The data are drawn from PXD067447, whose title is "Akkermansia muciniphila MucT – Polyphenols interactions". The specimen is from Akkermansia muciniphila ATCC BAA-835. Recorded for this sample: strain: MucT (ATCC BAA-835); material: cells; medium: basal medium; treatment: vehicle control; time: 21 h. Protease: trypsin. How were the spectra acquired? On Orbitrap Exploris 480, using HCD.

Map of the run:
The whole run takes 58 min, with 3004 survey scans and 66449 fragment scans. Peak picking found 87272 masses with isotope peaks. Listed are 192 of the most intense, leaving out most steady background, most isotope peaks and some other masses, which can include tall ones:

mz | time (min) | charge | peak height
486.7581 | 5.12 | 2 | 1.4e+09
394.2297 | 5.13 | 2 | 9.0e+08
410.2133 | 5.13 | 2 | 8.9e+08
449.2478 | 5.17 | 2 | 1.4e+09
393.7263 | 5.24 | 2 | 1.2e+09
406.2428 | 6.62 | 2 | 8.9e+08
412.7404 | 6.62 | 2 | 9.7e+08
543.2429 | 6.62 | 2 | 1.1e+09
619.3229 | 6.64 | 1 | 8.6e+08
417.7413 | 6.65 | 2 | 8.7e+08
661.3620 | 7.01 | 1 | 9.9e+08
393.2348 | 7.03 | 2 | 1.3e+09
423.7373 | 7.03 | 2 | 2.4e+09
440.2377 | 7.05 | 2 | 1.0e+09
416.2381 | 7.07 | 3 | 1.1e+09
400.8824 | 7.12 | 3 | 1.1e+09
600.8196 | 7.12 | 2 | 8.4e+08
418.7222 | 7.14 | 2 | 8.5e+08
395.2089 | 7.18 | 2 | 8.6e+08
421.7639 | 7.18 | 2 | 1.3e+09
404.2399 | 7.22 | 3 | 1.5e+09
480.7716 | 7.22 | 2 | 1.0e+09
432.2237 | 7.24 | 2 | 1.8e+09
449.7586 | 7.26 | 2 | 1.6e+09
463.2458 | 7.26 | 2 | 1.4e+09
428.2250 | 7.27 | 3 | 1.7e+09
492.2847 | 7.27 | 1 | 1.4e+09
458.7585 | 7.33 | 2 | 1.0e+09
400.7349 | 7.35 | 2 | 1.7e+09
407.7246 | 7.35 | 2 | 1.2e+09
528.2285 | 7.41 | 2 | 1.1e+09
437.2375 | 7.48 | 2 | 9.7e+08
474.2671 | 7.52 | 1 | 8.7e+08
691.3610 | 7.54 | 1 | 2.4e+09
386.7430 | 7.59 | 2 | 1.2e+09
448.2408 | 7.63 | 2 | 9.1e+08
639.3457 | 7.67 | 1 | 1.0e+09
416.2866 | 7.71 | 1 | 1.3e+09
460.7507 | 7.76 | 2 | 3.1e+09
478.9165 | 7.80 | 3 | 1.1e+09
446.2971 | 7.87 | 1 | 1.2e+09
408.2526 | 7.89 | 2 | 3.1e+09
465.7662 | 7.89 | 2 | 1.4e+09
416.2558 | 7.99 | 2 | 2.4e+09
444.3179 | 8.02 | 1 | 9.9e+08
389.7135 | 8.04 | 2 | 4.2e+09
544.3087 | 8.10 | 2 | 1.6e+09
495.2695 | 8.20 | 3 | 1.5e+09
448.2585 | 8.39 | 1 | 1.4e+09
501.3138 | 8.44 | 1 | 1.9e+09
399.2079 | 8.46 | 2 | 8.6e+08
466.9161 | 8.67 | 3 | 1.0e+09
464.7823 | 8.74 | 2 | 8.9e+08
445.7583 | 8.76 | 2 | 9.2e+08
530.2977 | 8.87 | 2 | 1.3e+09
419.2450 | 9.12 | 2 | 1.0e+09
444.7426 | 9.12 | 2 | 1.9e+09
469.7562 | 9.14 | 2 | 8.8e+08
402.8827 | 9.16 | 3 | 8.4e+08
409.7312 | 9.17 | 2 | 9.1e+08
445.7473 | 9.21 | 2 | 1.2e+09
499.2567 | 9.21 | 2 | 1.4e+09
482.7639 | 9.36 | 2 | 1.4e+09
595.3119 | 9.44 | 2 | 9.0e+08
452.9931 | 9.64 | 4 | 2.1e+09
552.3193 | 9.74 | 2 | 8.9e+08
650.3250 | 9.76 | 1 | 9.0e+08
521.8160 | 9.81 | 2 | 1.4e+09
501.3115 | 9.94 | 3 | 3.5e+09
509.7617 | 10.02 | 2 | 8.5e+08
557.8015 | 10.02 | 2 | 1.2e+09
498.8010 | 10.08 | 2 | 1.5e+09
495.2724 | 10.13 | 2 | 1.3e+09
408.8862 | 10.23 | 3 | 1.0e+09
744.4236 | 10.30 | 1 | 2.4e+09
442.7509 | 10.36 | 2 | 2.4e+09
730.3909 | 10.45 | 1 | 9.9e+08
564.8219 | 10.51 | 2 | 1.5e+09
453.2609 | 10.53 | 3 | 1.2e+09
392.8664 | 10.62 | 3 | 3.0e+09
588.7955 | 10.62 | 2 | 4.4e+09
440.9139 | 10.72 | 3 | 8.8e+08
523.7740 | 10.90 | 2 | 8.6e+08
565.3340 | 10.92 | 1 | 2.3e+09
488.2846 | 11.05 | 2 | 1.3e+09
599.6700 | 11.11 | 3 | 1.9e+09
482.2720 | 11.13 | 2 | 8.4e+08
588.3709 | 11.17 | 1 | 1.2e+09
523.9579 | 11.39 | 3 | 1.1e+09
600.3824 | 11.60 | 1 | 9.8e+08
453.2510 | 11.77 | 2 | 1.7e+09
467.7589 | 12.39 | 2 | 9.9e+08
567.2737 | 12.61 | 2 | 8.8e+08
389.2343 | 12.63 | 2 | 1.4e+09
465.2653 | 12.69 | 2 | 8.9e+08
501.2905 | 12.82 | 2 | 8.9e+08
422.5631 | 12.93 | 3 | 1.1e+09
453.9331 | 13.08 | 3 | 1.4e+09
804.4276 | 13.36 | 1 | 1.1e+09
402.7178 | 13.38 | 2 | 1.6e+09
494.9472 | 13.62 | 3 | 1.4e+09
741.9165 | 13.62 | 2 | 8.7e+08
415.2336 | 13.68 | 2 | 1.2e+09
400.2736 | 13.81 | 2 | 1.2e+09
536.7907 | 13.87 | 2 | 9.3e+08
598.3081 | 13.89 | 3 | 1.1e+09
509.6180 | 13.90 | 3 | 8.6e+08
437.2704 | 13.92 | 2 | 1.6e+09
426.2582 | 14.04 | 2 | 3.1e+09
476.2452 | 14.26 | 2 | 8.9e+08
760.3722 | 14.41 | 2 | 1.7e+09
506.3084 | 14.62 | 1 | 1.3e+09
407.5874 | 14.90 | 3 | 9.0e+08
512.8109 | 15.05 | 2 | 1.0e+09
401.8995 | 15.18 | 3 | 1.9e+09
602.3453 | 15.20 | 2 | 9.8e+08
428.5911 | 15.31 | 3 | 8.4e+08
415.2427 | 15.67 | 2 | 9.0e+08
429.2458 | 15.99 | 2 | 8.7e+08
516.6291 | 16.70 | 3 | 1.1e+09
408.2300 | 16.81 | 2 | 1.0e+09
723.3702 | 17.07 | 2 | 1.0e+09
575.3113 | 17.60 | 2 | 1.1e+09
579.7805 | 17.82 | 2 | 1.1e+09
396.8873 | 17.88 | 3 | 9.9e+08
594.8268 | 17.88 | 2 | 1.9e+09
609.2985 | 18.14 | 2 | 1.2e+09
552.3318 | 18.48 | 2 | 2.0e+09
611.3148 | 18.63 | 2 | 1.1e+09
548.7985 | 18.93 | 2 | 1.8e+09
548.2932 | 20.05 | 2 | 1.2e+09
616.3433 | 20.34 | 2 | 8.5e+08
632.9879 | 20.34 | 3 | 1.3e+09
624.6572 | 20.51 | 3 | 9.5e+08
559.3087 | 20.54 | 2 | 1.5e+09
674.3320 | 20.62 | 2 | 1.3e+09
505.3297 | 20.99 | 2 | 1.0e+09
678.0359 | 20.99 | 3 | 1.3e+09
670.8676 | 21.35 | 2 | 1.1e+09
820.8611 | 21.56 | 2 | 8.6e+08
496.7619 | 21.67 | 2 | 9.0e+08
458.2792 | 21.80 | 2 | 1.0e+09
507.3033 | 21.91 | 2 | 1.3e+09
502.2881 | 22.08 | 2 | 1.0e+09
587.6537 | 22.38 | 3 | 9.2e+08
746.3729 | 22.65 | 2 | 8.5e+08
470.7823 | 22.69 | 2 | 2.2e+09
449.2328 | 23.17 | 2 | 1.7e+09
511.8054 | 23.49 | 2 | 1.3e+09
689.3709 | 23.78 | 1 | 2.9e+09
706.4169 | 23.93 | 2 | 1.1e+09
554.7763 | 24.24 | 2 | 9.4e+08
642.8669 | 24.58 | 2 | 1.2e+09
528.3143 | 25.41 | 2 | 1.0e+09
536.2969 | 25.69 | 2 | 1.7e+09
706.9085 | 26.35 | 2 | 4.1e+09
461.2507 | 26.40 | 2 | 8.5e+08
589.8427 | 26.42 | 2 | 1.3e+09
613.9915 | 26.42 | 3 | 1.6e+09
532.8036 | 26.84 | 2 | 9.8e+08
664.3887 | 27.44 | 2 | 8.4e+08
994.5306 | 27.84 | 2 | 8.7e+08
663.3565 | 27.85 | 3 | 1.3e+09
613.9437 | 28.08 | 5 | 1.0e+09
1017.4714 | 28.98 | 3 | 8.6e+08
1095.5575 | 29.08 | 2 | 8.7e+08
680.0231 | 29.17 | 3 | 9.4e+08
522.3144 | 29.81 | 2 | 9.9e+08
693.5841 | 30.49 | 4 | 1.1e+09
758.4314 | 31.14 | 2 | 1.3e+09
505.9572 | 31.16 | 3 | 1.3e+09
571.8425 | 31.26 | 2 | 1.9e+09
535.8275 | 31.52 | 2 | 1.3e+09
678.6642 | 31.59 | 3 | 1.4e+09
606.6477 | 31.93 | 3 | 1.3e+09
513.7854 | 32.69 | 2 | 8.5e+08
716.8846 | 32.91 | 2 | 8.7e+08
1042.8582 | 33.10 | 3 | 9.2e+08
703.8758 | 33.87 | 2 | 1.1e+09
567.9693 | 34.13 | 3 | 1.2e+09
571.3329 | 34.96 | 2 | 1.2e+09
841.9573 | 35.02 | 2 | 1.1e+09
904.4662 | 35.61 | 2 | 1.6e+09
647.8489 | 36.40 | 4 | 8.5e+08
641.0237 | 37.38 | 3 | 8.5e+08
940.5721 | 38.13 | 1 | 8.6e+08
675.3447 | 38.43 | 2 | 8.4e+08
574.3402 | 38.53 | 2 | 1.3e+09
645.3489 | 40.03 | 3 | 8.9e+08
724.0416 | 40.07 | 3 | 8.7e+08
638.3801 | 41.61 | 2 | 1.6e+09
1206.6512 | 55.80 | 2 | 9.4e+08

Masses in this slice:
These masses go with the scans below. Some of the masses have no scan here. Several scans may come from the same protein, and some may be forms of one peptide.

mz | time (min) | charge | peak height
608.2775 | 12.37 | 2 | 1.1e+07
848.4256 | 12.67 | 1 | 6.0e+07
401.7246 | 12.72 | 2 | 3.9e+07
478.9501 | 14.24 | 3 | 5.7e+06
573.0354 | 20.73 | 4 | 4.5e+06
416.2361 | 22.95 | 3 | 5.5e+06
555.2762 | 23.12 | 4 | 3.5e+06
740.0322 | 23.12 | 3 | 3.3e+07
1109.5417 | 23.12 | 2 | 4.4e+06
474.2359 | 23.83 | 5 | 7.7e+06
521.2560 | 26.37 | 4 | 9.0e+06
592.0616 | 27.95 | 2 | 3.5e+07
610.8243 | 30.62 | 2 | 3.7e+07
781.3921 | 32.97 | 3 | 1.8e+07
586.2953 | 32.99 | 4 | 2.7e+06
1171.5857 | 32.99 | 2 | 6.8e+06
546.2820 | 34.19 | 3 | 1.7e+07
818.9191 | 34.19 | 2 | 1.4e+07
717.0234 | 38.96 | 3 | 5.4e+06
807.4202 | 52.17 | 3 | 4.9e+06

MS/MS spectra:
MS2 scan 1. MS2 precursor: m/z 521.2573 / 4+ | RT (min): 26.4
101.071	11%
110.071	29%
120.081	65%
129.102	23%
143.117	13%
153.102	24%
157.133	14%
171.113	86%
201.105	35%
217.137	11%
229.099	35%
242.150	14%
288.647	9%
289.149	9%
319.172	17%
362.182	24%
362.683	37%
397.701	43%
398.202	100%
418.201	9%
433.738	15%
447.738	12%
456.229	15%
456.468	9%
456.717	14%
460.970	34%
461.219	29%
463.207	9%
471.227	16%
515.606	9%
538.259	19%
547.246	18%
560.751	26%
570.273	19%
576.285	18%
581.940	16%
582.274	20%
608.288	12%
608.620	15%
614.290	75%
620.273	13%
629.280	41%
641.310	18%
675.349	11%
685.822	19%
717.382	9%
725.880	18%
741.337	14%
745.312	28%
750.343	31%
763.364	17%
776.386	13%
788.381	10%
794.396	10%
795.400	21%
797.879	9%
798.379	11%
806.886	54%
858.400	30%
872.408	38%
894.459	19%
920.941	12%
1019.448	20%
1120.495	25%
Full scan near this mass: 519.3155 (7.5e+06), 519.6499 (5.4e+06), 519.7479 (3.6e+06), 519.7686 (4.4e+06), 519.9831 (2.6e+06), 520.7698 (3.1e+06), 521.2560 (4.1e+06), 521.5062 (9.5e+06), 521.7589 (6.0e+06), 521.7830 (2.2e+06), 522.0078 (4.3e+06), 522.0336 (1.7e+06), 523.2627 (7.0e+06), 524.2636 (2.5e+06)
Annotated peaks: 319.172 (y3); 456.229 (y4); 570.273 (y5); 641.310 (y6); 788.381 (y7); 1019.448 (y9); 1120.495 (y10); 560.751 (y10 2+); 629.280 (y11 2+); 685.822 (y12 2+); 750.343 (y13 2+); 806.886 (y14 2+); 538.259 (y14 3+); 872.408 (y15 2+); 581.940 (y15 3+); 920.941 (y16 2+); 614.290 (y16 3+); 460.970 (y16 4+); 171.113 (b2); 242.150 (b3); 620.273 (y11-H2O 2+); 741.337 (y13-H2O 2+); 797.879 (y14-H2O 2+); 798.379 (y14-NH3 2+); 153.102 (b2-H2O); 143.117 (a2); 201.105 (int. PM-CO); 229.099 (int. PM); 471.227 (int. PMIE); 110.071 (imm. H); 120.081 (imm. F); 461.219 (y16 4+ iso1); 582.274 (y15 3+ iso1)
Peptide call: LGAPMIELHTGC(+71.04)FANHSGR
Match confidence: 0.75
Alternatives: none of these, probability 0.25

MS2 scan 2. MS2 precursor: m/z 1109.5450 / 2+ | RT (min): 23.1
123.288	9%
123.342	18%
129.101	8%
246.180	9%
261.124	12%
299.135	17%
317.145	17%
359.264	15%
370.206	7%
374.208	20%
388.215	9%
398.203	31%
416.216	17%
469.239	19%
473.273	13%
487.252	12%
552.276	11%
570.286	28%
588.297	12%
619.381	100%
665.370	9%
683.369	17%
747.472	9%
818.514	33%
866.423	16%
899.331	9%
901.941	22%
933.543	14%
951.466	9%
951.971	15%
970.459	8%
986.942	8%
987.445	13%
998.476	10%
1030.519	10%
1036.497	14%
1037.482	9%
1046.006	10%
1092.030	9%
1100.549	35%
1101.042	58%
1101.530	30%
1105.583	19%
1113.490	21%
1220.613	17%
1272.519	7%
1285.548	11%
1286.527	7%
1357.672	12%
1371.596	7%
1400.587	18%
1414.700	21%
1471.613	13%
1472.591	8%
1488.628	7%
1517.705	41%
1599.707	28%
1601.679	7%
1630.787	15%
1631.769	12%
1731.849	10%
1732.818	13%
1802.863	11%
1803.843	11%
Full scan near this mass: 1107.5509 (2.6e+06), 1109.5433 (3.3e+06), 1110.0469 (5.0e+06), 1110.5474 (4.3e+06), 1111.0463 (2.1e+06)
Annotated peaks: 246.180 (y2); 359.264 (y3); 619.381 (y5); 747.472 (y6); 818.514 (y7); 933.543 (y8); 1105.583 (y10); 1220.613 (y11); 1357.672 (y12); 1414.700 (y13); 1517.705 (y14); 1630.787 (y15); 1731.849 (y16); 866.423 (y16 2+); 1802.863 (y17); 901.941 (y17 2+); 951.466 (y18 2+); 1030.519 (y20 2+); 317.145 (b4); 416.216 (b5); 487.252 (b6); 588.297 (b7); 998.476 (b11); 1113.490 (b12); 1285.548 (b14); 1400.587 (b15); 1471.613 (b16); 1599.707 (b17); 986.942 (b20 2+); 1036.497 (b21 2+); 129.101 (y1-H2O); 299.135 (b4-H2O); 398.203 (b5-H2O); 469.239 (b6-H2O); 570.286 (b7-H2O); 683.369 (b8-H2O); 1100.549 (p-H2O 2+); 1101.042 (p-NH3 2+); 261.124 (int. PY); 374.208 (int. PYL); 473.273 (int. PYLV); 951.971 (y18 2+ iso1); 987.445 (b20 2+ iso1)
Peptide call: ASGTVATICGHDGDDAKPYLVK
Match confidence: 0.99

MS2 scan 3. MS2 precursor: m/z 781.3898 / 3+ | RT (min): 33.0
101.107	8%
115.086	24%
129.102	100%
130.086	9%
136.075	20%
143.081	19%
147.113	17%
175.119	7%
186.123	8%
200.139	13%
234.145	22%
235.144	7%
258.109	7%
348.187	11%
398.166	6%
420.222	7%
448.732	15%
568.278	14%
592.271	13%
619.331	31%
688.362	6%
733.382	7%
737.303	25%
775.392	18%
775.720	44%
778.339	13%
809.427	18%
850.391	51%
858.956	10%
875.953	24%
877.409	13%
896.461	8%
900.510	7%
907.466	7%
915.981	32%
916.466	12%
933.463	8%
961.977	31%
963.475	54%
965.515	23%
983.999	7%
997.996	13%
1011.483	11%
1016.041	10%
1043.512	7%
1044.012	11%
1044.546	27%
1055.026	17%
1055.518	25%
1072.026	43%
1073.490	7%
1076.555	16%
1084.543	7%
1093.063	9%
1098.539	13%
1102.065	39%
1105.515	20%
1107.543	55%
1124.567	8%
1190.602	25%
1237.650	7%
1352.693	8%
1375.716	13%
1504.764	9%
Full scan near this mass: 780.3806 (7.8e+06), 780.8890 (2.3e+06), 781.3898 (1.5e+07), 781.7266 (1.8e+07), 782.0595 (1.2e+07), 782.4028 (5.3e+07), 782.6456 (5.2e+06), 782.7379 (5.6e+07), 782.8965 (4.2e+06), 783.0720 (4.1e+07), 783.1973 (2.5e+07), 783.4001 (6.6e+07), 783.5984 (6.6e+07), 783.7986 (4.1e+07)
Annotated peaks: 147.113 (y1); 234.145 (y2); 348.187 (y3); 568.278 (y5); 896.461 (y8); 448.732 (y8 2+); 1011.483 (y9); 1124.567 (y10); 1237.650 (y11); 619.331 (y11 2+); 1352.693 (y12); 733.382 (y13 2+); 875.953 (y16 2+); 933.463 (y17 2+); 961.977 (y18 2+); 1043.512 (y19 2+); 1072.026 (y20 2+); 1107.543 (y21 2+); 200.139 (b2); 420.222 (b4); 592.271 (b6); 778.339 (b8); 877.409 (b9); 1105.515 (b11); 916.466 (b18 2+); 997.996 (b19 2+); 1055.026 (b20 2+); 1098.539 (b21 2+); 129.102 (y1-H2O); 130.086 (y1-NH3); 907.466 (b18-H2O 2+); 101.107 (a1); 775.392 (p-H2O 3+); 775.720 (p-NH3 3+); 136.075 (imm. Y); 1044.012 (y19 2+ iso1)
Peptide call: KAGYGDGEVLDLIDRTAGYNSK
Match confidence: 0.99

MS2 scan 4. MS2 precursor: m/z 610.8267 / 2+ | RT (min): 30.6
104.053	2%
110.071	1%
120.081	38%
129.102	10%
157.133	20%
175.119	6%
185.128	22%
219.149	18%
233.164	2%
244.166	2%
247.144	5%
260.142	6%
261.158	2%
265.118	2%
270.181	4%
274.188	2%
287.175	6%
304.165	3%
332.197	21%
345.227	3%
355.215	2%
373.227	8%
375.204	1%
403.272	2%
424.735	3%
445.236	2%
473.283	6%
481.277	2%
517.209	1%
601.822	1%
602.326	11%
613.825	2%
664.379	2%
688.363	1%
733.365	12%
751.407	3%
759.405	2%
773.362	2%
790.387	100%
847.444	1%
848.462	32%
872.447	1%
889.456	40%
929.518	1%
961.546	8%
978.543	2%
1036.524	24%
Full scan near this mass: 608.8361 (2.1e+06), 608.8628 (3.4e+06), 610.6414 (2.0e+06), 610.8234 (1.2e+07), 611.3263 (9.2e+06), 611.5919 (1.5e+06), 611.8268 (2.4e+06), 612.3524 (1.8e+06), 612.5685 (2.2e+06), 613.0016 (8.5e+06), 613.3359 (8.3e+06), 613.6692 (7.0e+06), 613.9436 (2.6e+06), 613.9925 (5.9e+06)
Annotated peaks: 175.119 (y1); 274.188 (y2); 345.227 (y3); 473.283 (y4); 602.326 (y5); 733.365 (y6); 790.387 (y7); 889.456 (y8); 445.236 (y8 2+); 1036.524 (y9); 185.128 (b2); 332.197 (b3); 773.362 (y7-NH3); 157.133 (a2); 601.822 (p-H2O 2+); 219.149 (int. FV-CO); 233.164 (int. LF-CO); 247.144 (int. FV); 261.158 (int. LF); 304.165 (int. FVG); 104.053 (imm. M); 120.081 (imm. F)
Peptide call: ALFVGMEQAVR
Match confidence: 0.99

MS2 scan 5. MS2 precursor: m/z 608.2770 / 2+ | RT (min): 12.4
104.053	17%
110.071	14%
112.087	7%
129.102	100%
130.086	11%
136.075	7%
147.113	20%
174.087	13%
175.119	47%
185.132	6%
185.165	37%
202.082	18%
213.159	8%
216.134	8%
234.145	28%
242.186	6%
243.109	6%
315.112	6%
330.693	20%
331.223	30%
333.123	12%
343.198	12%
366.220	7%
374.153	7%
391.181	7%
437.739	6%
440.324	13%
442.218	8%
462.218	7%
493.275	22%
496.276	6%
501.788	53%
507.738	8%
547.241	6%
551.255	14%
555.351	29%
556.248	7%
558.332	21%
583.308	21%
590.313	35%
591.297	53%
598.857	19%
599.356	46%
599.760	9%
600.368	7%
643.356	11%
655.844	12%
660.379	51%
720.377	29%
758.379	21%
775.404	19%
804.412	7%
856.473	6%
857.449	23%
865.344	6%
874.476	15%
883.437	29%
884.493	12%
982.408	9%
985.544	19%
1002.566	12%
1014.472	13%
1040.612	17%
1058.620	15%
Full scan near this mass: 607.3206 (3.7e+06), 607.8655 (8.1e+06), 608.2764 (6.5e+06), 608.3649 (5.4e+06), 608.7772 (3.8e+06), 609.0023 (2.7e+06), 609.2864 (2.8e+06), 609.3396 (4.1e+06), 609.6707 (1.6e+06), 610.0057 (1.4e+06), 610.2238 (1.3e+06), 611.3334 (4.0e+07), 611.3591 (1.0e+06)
Annotated peaks: 147.113 (y1); 234.145 (y2); 496.276 (y4); 583.308 (y5); 883.437 (y7); 442.218 (y7 2+); 1014.472 (y8); 507.738 (y8 2+); 551.255 (y9 2+); 202.082 (b2); 333.123 (b3); 982.408 (b8); 129.102 (y1-H2O); 130.086 (y1-NH3); 216.134 (y2-H2O); 315.112 (b3-H2O); 174.087 (a2); 599.760 (p-NH3 2+); 104.053 (imm. M); 110.071 (imm. H); 136.075 (imm. Y)
Peptide call: NSMYHSYVSK
Match confidence: 0.99
Probable co-eluting peptide: VIKVDSIERR/2 at m/z 607.86, with 175.119 (y1); 213.159 (b2); 331.223 (y2); 440.324 (b4); 555.351 (b5); 660.379 (y5); 775.404 (y6); 874.476 (y7); 1002.566 (y8); 1040.612 (b9)

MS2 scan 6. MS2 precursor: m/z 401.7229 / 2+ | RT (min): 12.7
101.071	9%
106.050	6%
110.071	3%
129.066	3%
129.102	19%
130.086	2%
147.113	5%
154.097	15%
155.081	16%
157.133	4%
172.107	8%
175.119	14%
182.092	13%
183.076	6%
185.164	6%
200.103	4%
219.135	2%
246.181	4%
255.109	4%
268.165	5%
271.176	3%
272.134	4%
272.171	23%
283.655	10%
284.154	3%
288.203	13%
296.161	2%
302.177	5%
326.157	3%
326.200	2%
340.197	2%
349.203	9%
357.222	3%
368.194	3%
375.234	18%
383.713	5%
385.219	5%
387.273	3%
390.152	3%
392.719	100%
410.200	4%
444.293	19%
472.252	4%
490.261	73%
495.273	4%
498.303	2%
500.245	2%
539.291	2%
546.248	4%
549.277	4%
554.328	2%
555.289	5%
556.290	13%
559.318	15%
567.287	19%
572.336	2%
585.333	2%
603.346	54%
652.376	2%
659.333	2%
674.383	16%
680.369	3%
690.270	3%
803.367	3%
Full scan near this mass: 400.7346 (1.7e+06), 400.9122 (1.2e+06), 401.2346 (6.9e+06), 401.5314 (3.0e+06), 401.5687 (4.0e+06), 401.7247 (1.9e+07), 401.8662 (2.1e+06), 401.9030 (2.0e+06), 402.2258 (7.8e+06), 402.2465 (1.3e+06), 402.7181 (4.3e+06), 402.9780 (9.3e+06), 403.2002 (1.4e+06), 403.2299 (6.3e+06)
Annotated peaks: 106.050 (y1); 219.135 (y2); 375.234 (y3); 490.261 (y4); 603.346 (y5); 302.177 (y5 2+); 674.383 (y6); 200.103 (b2); 349.203 (b6 2+); 357.222 (y3-H2O); 472.252 (y4-H2O); 585.333 (y5-H2O); 182.092 (b2-H2O); 183.076 (b2-NH3); 296.161 (b3-NH3); 410.200 (b4-H2O); 567.287 (b5-NH3); 283.655 (b5-H2O 2+); 680.369 (b6-NH3); 340.197 (b6-H2O 2+); 101.071 (a1); 172.107 (a2); 392.719 (p-H2O 2+); 272.134 (int. DR); 385.219 (int. IDR); 498.303 (int. IDRL)
Peptide call: QAIDRLS
Match confidence: 0.90
Probable co-eluting peptide: VLKGSSADGVLR/3 at m/z 401.24, with 175.119 (y1); 288.203 (y2); 387.273 (y3); 444.293 (y4); 559.318 (y5); 572.336 (b6)

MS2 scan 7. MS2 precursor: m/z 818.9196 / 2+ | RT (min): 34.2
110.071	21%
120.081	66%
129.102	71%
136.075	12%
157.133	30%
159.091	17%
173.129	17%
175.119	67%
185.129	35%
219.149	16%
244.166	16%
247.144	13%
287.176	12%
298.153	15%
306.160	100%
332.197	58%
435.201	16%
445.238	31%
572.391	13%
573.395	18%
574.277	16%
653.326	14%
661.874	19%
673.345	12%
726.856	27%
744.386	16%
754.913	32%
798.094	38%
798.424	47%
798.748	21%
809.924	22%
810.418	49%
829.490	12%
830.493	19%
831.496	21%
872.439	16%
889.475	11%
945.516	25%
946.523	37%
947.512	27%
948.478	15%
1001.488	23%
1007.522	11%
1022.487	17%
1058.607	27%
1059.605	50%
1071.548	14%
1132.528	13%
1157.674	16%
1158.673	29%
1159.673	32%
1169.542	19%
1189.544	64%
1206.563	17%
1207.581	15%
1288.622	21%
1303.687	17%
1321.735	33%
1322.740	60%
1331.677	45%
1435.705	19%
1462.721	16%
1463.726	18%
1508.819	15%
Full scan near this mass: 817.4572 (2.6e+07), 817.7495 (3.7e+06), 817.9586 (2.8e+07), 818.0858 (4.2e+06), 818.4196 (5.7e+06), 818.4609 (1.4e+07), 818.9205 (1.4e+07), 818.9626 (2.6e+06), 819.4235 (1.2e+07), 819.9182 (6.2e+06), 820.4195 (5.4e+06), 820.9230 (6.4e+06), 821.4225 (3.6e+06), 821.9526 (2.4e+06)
Relative to scan 4, this peptide measures about 416.19 Da heavier. Shared peaks include that scan's b2, b3 and y1. Shifted by that mass, divided by the ion's charge: that scan's y4 to 889.475 (y7 here), y7 to 1206.563 (y10 here), y8 2+ to 653.326 (y11 2+ here).
Annotated peaks: 175.119 (y1); 306.160 (y2); 435.201 (y3); 889.475 (y7); 445.238 (y7 2+); 1206.563 (y10); 653.326 (y11 2+); 726.856 (y12 2+); 185.129 (b2); 332.197 (b3); 1331.677 (b12); 1462.721 (b13); 574.277 (y4-NH3); 673.345 (y5-NH3); 744.386 (y6-NH3); 872.439 (y7-NH3); 1001.488 (y8-NH3); 1132.528 (y9-NH3); 1189.544 (y10-NH3); 1288.622 (y11-NH3); 157.133 (a2); 1303.687 (a12); 219.149 (int. FV-CO); 247.144 (int. FV); 120.081 (imm. F); 1463.726 (b13 iso1)
Peptide call: ALFVGMEQAVREMR
Match confidence: 0.99

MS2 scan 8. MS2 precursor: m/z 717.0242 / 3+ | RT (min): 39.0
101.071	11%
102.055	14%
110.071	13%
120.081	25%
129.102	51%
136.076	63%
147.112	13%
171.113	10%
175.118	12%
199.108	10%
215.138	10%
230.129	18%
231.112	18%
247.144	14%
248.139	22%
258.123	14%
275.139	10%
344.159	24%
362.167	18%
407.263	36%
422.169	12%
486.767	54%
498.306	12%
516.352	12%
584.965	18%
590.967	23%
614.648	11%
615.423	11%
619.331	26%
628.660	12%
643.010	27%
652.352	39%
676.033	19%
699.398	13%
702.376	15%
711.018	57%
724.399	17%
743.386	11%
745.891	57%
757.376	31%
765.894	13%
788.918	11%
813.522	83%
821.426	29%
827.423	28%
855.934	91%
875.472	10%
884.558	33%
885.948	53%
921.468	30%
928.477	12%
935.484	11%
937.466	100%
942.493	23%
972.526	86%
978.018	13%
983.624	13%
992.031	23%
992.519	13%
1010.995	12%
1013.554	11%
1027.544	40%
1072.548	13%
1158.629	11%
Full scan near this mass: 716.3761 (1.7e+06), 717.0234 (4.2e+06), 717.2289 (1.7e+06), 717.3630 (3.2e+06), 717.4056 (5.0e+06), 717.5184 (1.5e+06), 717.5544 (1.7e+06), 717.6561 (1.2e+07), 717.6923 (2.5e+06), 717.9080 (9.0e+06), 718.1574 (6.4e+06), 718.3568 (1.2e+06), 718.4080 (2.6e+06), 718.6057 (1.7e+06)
Annotated peaks: 175.118 (y1); 702.376 (y12 2+); 745.891 (y13 2+); 827.423 (y14 2+); 855.934 (y15 2+); 937.466 (y16 2+); 1010.995 (y17 2+); 1072.548 (y9-NH3); 258.123 (b2-H2O); 422.169 (b3-NH3); 101.071 (a1); 248.139 (a2); 711.018 (p-H2O 3+); 102.055 (imm. E); 120.081 (imm. F); 136.076 (imm. Y)
Peptide call: QFYGYSNTVLSELNAMRR
Match confidence: 0.90

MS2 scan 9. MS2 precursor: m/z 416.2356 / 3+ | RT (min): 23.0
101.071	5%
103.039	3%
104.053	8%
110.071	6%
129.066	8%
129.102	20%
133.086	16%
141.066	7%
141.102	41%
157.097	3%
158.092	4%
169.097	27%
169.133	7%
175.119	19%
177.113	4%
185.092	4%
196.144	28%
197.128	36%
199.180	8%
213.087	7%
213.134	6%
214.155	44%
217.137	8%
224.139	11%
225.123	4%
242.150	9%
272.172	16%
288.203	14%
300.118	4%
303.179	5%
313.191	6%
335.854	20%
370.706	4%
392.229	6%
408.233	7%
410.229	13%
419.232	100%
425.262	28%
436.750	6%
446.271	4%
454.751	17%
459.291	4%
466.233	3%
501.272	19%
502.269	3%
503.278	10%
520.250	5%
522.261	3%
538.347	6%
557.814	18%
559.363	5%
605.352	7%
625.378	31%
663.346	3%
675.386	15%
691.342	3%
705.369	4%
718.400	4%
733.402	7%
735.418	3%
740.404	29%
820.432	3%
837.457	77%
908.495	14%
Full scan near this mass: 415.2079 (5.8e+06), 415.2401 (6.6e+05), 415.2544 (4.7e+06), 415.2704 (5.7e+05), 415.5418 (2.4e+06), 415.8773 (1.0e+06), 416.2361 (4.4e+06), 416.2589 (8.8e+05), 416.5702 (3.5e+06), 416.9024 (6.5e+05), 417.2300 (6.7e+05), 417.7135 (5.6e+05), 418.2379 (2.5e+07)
Annotated peaks: 175.119 (y1); 288.203 (y2); 425.262 (y3); 213.134 (y3 2+); 538.347 (y4); 625.378 (y5); 313.191 (y5 2+); 740.404 (y6); 370.706 (y6 2+); 837.457 (y7); 419.232 (y7 2+); 908.495 (y8); 454.751 (y8 2+); 503.278 (y9 2+); 335.854 (y9 3+); 242.150 (b2); 158.092 (y1-NH3); 408.233 (y3-NH3); 820.432 (y7-NH3); 224.139 (b2-H2O); 225.123 (b2-NH3); 392.229 (b4-H2O); 691.342 (b7-H2O); 101.071 (a1); 214.155 (a2); 410.229 (p-H2O 3+); 141.102 (int. PA-CO); 169.097 (int. PA); 185.092 (int. PD-CO); 213.087 (int. PD); 300.118 (int. PDS); 663.346 (int. PDSIHI); 110.071 (imm. H)
Peptide call: QLPAPDSIHIR
Match confidence: 0.99

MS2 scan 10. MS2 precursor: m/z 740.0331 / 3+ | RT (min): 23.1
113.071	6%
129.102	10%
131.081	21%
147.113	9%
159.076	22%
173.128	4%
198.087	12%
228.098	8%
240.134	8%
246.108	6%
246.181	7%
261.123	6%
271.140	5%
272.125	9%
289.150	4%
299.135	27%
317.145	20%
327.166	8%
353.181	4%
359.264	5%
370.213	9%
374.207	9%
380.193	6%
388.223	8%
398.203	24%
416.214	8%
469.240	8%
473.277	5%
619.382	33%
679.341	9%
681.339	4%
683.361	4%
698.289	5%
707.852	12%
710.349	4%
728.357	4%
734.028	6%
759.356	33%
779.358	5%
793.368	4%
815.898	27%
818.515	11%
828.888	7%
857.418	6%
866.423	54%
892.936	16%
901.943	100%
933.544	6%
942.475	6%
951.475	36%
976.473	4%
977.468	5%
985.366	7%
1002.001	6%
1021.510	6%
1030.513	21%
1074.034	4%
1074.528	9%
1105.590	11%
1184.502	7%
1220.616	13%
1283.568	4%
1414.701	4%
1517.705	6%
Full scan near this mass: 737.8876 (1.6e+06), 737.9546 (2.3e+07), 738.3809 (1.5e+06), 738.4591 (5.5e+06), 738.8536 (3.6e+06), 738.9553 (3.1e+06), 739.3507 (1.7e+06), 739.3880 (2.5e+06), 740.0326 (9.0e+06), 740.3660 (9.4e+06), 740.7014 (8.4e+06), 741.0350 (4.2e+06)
Same neutral mass as scan 2, at another charge and at about the same time. Recurring here: scan 2's y10, y11, y13, y14, y16 2+, y17 2+, y18 2+ and y20 2+.
Annotated peaks: 147.113 (y1); 246.181 (y2); 359.264 (y3); 619.382 (y5); 818.515 (y7); 933.544 (y8); 1105.590 (y10); 1220.616 (y11); 679.341 (y12 2+); 1414.701 (y13); 707.852 (y13 2+); 1517.705 (y14); 759.356 (y14 2+); 815.898 (y15 2+); 866.423 (y16 2+); 901.943 (y17 2+); 951.475 (y18 2+); 1002.001 (y19 2+); 1030.513 (y20 2+); 1074.034 (y21 2+); 159.076 (b2); 317.145 (b4); 416.214 (b5); 129.102 (y1-H2O); 857.418 (y16-H2O 2+); 892.936 (y17-H2O 2+); 942.475 (y18-H2O 2+); 1021.510 (y20-H2O 2+); 198.087 (b3-H2O); 299.135 (b4-H2O); 398.203 (b5-H2O); 469.240 (b6-H2O); 131.081 (a2); 289.150 (a4); 734.028 (p-H2O 3+); 228.098 (int. SGT-H2O); 246.108 (int. SGT); 261.123 (int. PY); 374.207 (int. PYL); 473.277 (int. PYLV); 1074.528 (y21 2+ iso1)
Peptide call: ASGTVATICGHDGDDAKPYLVK
Match confidence: 0.99

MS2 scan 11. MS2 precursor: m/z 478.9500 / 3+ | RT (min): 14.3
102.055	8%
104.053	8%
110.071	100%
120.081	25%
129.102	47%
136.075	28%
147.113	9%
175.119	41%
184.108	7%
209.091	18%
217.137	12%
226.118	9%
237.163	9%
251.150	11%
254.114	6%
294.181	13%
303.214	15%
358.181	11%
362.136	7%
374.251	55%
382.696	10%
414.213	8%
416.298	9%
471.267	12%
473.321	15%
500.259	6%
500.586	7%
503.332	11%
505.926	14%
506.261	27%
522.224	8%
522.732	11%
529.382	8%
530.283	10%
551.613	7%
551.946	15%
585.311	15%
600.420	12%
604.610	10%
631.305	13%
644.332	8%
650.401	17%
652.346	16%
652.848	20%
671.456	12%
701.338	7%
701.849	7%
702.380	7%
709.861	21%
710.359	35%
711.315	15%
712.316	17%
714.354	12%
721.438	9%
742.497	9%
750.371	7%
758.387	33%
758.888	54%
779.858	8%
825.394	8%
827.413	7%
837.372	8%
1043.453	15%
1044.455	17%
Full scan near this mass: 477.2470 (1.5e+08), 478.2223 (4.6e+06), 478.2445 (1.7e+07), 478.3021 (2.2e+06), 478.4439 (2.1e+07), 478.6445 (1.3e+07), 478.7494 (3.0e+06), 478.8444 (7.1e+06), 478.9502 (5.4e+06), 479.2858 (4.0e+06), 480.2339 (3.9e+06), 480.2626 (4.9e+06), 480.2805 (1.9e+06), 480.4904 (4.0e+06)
Annotated peaks: 175.119 (y1); 303.214 (y2); 416.298 (y3); 529.382 (y4); 600.420 (y5); 671.456 (y6); 742.497 (y7); 251.150 (b2); 530.283 (b5); 382.696 (b7 2+); 110.071 (imm. H); 136.075 (imm. Y)
Peptide call: HLHAAYAAAIIKR
Match confidence: 0.99
Probable co-eluting peptide: RGSGINEAFTVRK/3 at m/z 478.93, with 147.113 (y1); 358.181 (b4); 471.267 (b5); 503.332 (y4); 585.311 (b6); 650.401 (y5); 714.354 (b7); 721.438 (y6)

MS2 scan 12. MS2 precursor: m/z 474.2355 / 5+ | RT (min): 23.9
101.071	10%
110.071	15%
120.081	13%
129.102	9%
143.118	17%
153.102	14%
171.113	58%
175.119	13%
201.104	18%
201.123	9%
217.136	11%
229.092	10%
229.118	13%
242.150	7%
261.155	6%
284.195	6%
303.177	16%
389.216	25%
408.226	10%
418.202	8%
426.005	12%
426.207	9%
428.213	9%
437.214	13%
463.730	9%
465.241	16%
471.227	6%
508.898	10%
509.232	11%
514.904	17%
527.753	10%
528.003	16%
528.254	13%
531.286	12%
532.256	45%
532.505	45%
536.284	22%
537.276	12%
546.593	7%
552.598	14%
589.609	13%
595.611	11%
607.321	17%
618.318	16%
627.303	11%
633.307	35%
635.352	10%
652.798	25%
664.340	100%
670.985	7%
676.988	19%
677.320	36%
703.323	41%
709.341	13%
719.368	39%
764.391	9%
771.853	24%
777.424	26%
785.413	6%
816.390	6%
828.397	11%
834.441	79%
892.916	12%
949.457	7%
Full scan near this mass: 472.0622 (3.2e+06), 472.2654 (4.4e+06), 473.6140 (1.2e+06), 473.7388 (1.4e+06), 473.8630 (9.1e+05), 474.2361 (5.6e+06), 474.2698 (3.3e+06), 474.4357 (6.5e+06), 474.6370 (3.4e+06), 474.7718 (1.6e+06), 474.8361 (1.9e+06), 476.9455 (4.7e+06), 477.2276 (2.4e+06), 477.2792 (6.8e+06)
Annotated peaks: 175.119 (y1); 428.213 (y7 2+); 463.730 (y8 2+); 652.798 (y11 2+); 703.323 (y12 2+); 771.853 (y13 2+); 514.904 (y13 3+); 828.397 (y14 2+); 552.598 (y14 3+); 892.916 (y15 2+); 595.611 (y15 3+); 949.457 (y16 2+); 633.307 (y16 3+); 676.988 (y17 3+); 709.341 (y18 3+); 426.005 (y18 5+); 171.113 (b2); 242.150 (b3); 153.102 (b2-H2O); 143.118 (a2); 471.227 (int. PMIE); 110.071 (imm. H); 120.081 (imm. F); 426.207 (y18 5+ iso1); 677.320 (y17 3+ iso1)
Peptide call: LGAPMIELHTGC(+71.04)FANHSGRER
Match confidence: 0.70
Alternatives: none of these, probability 0.30

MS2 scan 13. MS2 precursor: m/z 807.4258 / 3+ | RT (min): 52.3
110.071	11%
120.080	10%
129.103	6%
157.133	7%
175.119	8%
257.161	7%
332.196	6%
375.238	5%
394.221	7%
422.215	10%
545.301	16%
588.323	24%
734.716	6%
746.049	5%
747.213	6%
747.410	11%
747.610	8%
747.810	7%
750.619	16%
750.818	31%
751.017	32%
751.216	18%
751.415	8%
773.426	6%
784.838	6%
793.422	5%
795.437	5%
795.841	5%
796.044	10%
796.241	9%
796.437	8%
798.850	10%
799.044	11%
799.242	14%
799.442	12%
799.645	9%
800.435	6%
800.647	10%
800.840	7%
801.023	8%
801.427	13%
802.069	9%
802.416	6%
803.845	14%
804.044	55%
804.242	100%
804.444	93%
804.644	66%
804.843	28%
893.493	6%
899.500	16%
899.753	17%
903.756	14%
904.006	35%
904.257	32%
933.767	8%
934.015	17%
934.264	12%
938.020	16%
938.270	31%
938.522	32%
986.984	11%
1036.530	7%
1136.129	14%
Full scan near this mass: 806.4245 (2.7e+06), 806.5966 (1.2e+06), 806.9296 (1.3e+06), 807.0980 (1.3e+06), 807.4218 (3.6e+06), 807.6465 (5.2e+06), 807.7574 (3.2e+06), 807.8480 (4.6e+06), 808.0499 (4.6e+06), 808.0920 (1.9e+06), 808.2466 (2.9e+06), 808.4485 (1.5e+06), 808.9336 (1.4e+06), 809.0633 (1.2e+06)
Annotated peaks: 375.238 (y3); 545.301 (y9 2+); 746.049 (y19 3+); 332.196 (b3); 986.984 (y17-NH3 2+); 1036.530 (y18-NH3 2+); 157.133 (a2); 801.427 (p-H2O 3+); 120.080 (imm. F)
Peptide call: ALFVGMEQAVREMRQAIDRLS
Match confidence: 0.60
Alternatives: none of these, probability 0.40

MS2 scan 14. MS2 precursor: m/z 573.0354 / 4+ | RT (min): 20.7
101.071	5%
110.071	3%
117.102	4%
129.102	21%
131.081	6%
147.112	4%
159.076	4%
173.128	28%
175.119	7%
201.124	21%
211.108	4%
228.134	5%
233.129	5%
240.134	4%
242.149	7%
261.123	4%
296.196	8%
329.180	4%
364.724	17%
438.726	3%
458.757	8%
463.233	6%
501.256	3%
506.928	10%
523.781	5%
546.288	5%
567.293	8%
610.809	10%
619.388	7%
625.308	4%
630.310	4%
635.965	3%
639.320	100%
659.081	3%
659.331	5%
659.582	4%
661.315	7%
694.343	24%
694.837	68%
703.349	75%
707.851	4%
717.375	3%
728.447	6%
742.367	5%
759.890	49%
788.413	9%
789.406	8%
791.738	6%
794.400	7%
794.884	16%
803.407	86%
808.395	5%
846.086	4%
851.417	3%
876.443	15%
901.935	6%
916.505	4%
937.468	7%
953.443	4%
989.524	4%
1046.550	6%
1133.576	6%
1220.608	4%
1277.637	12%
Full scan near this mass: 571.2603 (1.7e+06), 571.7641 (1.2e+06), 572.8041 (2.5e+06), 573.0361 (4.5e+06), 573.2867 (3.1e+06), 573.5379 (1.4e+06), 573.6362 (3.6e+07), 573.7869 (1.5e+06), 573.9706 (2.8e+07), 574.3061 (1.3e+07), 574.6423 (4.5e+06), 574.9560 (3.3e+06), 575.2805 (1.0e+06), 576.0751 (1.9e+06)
Annotated peaks: 147.112 (y1); 619.388 (y5); 1220.608 (y11); 610.809 (y11 2+); 707.851 (y13 2+); 794.884 (y14 2+); 851.417 (y15 2+); 901.935 (y16 2+); 937.468 (y17 2+); 625.308 (y17 3+); 159.076 (b2); 129.102 (y1-H2O); 916.505 (y8-NH3); 458.757 (y8-NH3 2+); 131.081 (a2); 110.071 (imm. H)
Peptide call: ASGTVATIC(+71.04)GHDGDDAKPYLVK
Match confidence: 0.40
Alternatives: none of these, probability 0.60

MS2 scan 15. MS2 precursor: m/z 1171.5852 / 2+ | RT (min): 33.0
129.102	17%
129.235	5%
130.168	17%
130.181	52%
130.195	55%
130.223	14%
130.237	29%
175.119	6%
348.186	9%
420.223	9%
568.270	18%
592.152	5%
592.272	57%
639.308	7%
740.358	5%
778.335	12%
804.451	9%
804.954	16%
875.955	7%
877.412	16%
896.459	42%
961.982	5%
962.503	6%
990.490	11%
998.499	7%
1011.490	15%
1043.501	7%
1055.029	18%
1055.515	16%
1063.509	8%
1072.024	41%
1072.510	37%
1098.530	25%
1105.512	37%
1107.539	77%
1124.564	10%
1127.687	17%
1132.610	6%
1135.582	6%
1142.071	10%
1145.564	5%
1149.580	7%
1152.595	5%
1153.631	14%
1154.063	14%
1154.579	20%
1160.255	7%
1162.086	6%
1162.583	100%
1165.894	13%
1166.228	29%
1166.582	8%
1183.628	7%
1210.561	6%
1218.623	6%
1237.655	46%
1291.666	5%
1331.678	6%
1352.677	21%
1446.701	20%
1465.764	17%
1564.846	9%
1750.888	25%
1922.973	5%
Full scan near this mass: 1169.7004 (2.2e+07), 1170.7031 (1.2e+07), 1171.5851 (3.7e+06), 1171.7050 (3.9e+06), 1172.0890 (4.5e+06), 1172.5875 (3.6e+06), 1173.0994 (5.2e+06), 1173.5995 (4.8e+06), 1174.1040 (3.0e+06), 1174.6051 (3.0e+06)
The same neutral mass as scan 3, at another charge and at about the same time. Recurring here: that scan's y10, y11, y12, y16 2+, y18 2+, y19 2+, y20 2+ and y21 2+.
Annotated peaks: 348.186 (y3); 568.270 (y5); 639.308 (y6); 740.358 (y7); 896.459 (y8); 1011.490 (y9); 1124.564 (y10); 1237.655 (y11); 1352.677 (y12); 1465.764 (y13); 1564.846 (y14); 1750.888 (y16); 875.955 (y16 2+); 1922.973 (y18); 961.982 (y18 2+); 1043.501 (y19 2+); 1072.024 (y20 2+); 1107.539 (y21 2+); 420.223 (b4); 592.272 (b6); 778.335 (b8); 877.412 (b9); 990.490 (b10); 1105.512 (b11); 1218.623 (b12); 1331.678 (b13); 1446.701 (b14); 1055.029 (b20 2+); 1098.530 (b21 2+); 129.102 (y1-H2O); 1063.509 (y20-NH3 2+); 1162.583 (p-H2O 2+)
Peptide call: KAGYGDGEVLDLIDRTAGYNSK
Match confidence: 0.99

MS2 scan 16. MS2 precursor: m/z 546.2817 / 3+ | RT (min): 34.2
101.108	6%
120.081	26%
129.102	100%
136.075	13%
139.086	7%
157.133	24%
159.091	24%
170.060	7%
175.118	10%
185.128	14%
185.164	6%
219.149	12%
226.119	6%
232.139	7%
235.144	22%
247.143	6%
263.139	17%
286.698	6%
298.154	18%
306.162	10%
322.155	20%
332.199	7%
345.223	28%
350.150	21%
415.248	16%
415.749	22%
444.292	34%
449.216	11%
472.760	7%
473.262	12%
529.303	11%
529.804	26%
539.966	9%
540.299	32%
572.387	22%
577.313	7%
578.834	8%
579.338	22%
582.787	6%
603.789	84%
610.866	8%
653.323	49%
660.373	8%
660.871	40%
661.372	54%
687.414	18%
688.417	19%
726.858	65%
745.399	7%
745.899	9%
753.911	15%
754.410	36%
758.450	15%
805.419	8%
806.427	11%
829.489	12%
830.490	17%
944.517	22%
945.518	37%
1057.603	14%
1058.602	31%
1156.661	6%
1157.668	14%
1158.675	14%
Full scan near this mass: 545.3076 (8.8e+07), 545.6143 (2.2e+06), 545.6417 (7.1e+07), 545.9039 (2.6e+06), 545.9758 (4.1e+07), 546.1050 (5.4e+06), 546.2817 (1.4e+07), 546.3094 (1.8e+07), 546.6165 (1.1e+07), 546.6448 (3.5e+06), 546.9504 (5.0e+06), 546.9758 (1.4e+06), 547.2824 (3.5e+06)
The same neutral mass as scan 7, in a different charge state and at about the same time. The peaks in common include that scan's b2, b3, y1, y2, y11 2+ and y12 2+.
Annotated peaks: 175.118 (y1); 306.162 (y2); 603.789 (y10 2+); 653.323 (y11 2+); 726.858 (y12 2+); 185.128 (b2); 332.199 (b3); 157.133 (a2); 120.081 (imm. F)
Peptide call: ALFVGMEQAVREMR
Match confidence: 0.90
Probable co-eluting peptide: KWYVIDAADKVLGR/3 at m/z 545.31, with 232.139 (y2); 345.223 (y3); 444.292 (y4); 572.387 (y5); 577.313 (b4); 687.414 (y6); 758.450 (y7); 805.419 (b6); 829.489 (y8); 944.517 (y9); 1057.603 (y10); 1156.661 (y11)

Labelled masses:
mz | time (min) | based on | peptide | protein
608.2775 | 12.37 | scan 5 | NSMYHSYVSK | Uncharacterized protein (B2URL4)
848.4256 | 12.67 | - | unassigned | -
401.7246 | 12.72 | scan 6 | QAIDRLS | pdxJ
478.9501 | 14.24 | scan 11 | HLHAAYAAAIIKR | Uncharacterized protein (B2URL4)
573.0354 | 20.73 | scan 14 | ASGTVATIC(+71.04)GHDGDDAKPYLVK (only a guess) | Type II toxin-antitoxin system HicA family toxin (B2UKR3), if the peptide is right
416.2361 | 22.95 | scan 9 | QLPAPDSIHIR | Uncharacterized protein (B2URL4)
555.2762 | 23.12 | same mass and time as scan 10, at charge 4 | ASGTVATICGHDGDDAKPYLVK | Type II toxin-antitoxin system HicA family toxin (B2UKR3)
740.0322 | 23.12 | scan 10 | ASGTVATICGHDGDDAKPYLVK | Type II toxin-antitoxin system HicA family toxin (B2UKR3)
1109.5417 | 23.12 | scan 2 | ASGTVATICGHDGDDAKPYLVK | Type II toxin-antitoxin system HicA family toxin (B2UKR3)
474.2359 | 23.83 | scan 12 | LGAPMIELHTGC(+71.04)FANHSGRER (uncertain) | pdxJ, if the peptide is right
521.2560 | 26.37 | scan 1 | LGAPMIELHTGC(+71.04)FANHSGR (uncertain) | pdxJ, if the peptide is right
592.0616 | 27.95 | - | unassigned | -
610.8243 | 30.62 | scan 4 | ALFVGMEQAVR | pdxJ
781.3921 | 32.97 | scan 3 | KAGYGDGEVLDLIDRTAGYNSK | Uncharacterized protein (B2URL4)
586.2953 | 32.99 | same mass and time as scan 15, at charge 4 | KAGYGDGEVLDLIDRTAGYNSK | Uncharacterized protein (B2URL4)
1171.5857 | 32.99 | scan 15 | KAGYGDGEVLDLIDRTAGYNSK | Uncharacterized protein (B2URL4)
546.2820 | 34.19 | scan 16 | ALFVGMEQAVREMR | pdxJ
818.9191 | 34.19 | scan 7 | ALFVGMEQAVREMR | pdxJ
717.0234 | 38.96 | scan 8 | QFYGYSNTVLSELNAMRR | Uncharacterized protein (B2URL4)
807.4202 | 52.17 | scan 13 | ALFVGMEQAVREMRQAIDRLS (uncertain) | pdxJ, if the peptide is right

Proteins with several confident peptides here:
- Scans 3, 5, 8, 9, 11 and 15: 5 peptides of Uncharacterized protein (Amuc_1274, B2URL4). These scans cover residues 29-39, 60-77, 154-166, 222-231 and 258-279 of its 303 residues.
- Scans 4, 6, 7 and 16: 3 peptides of Pyridoxine 5'-phosphate synthase (pdxJ, B2URE7). These scans cover residues 226-246 of its 246 residues. Scans 1, 12 and 13 may belong here too.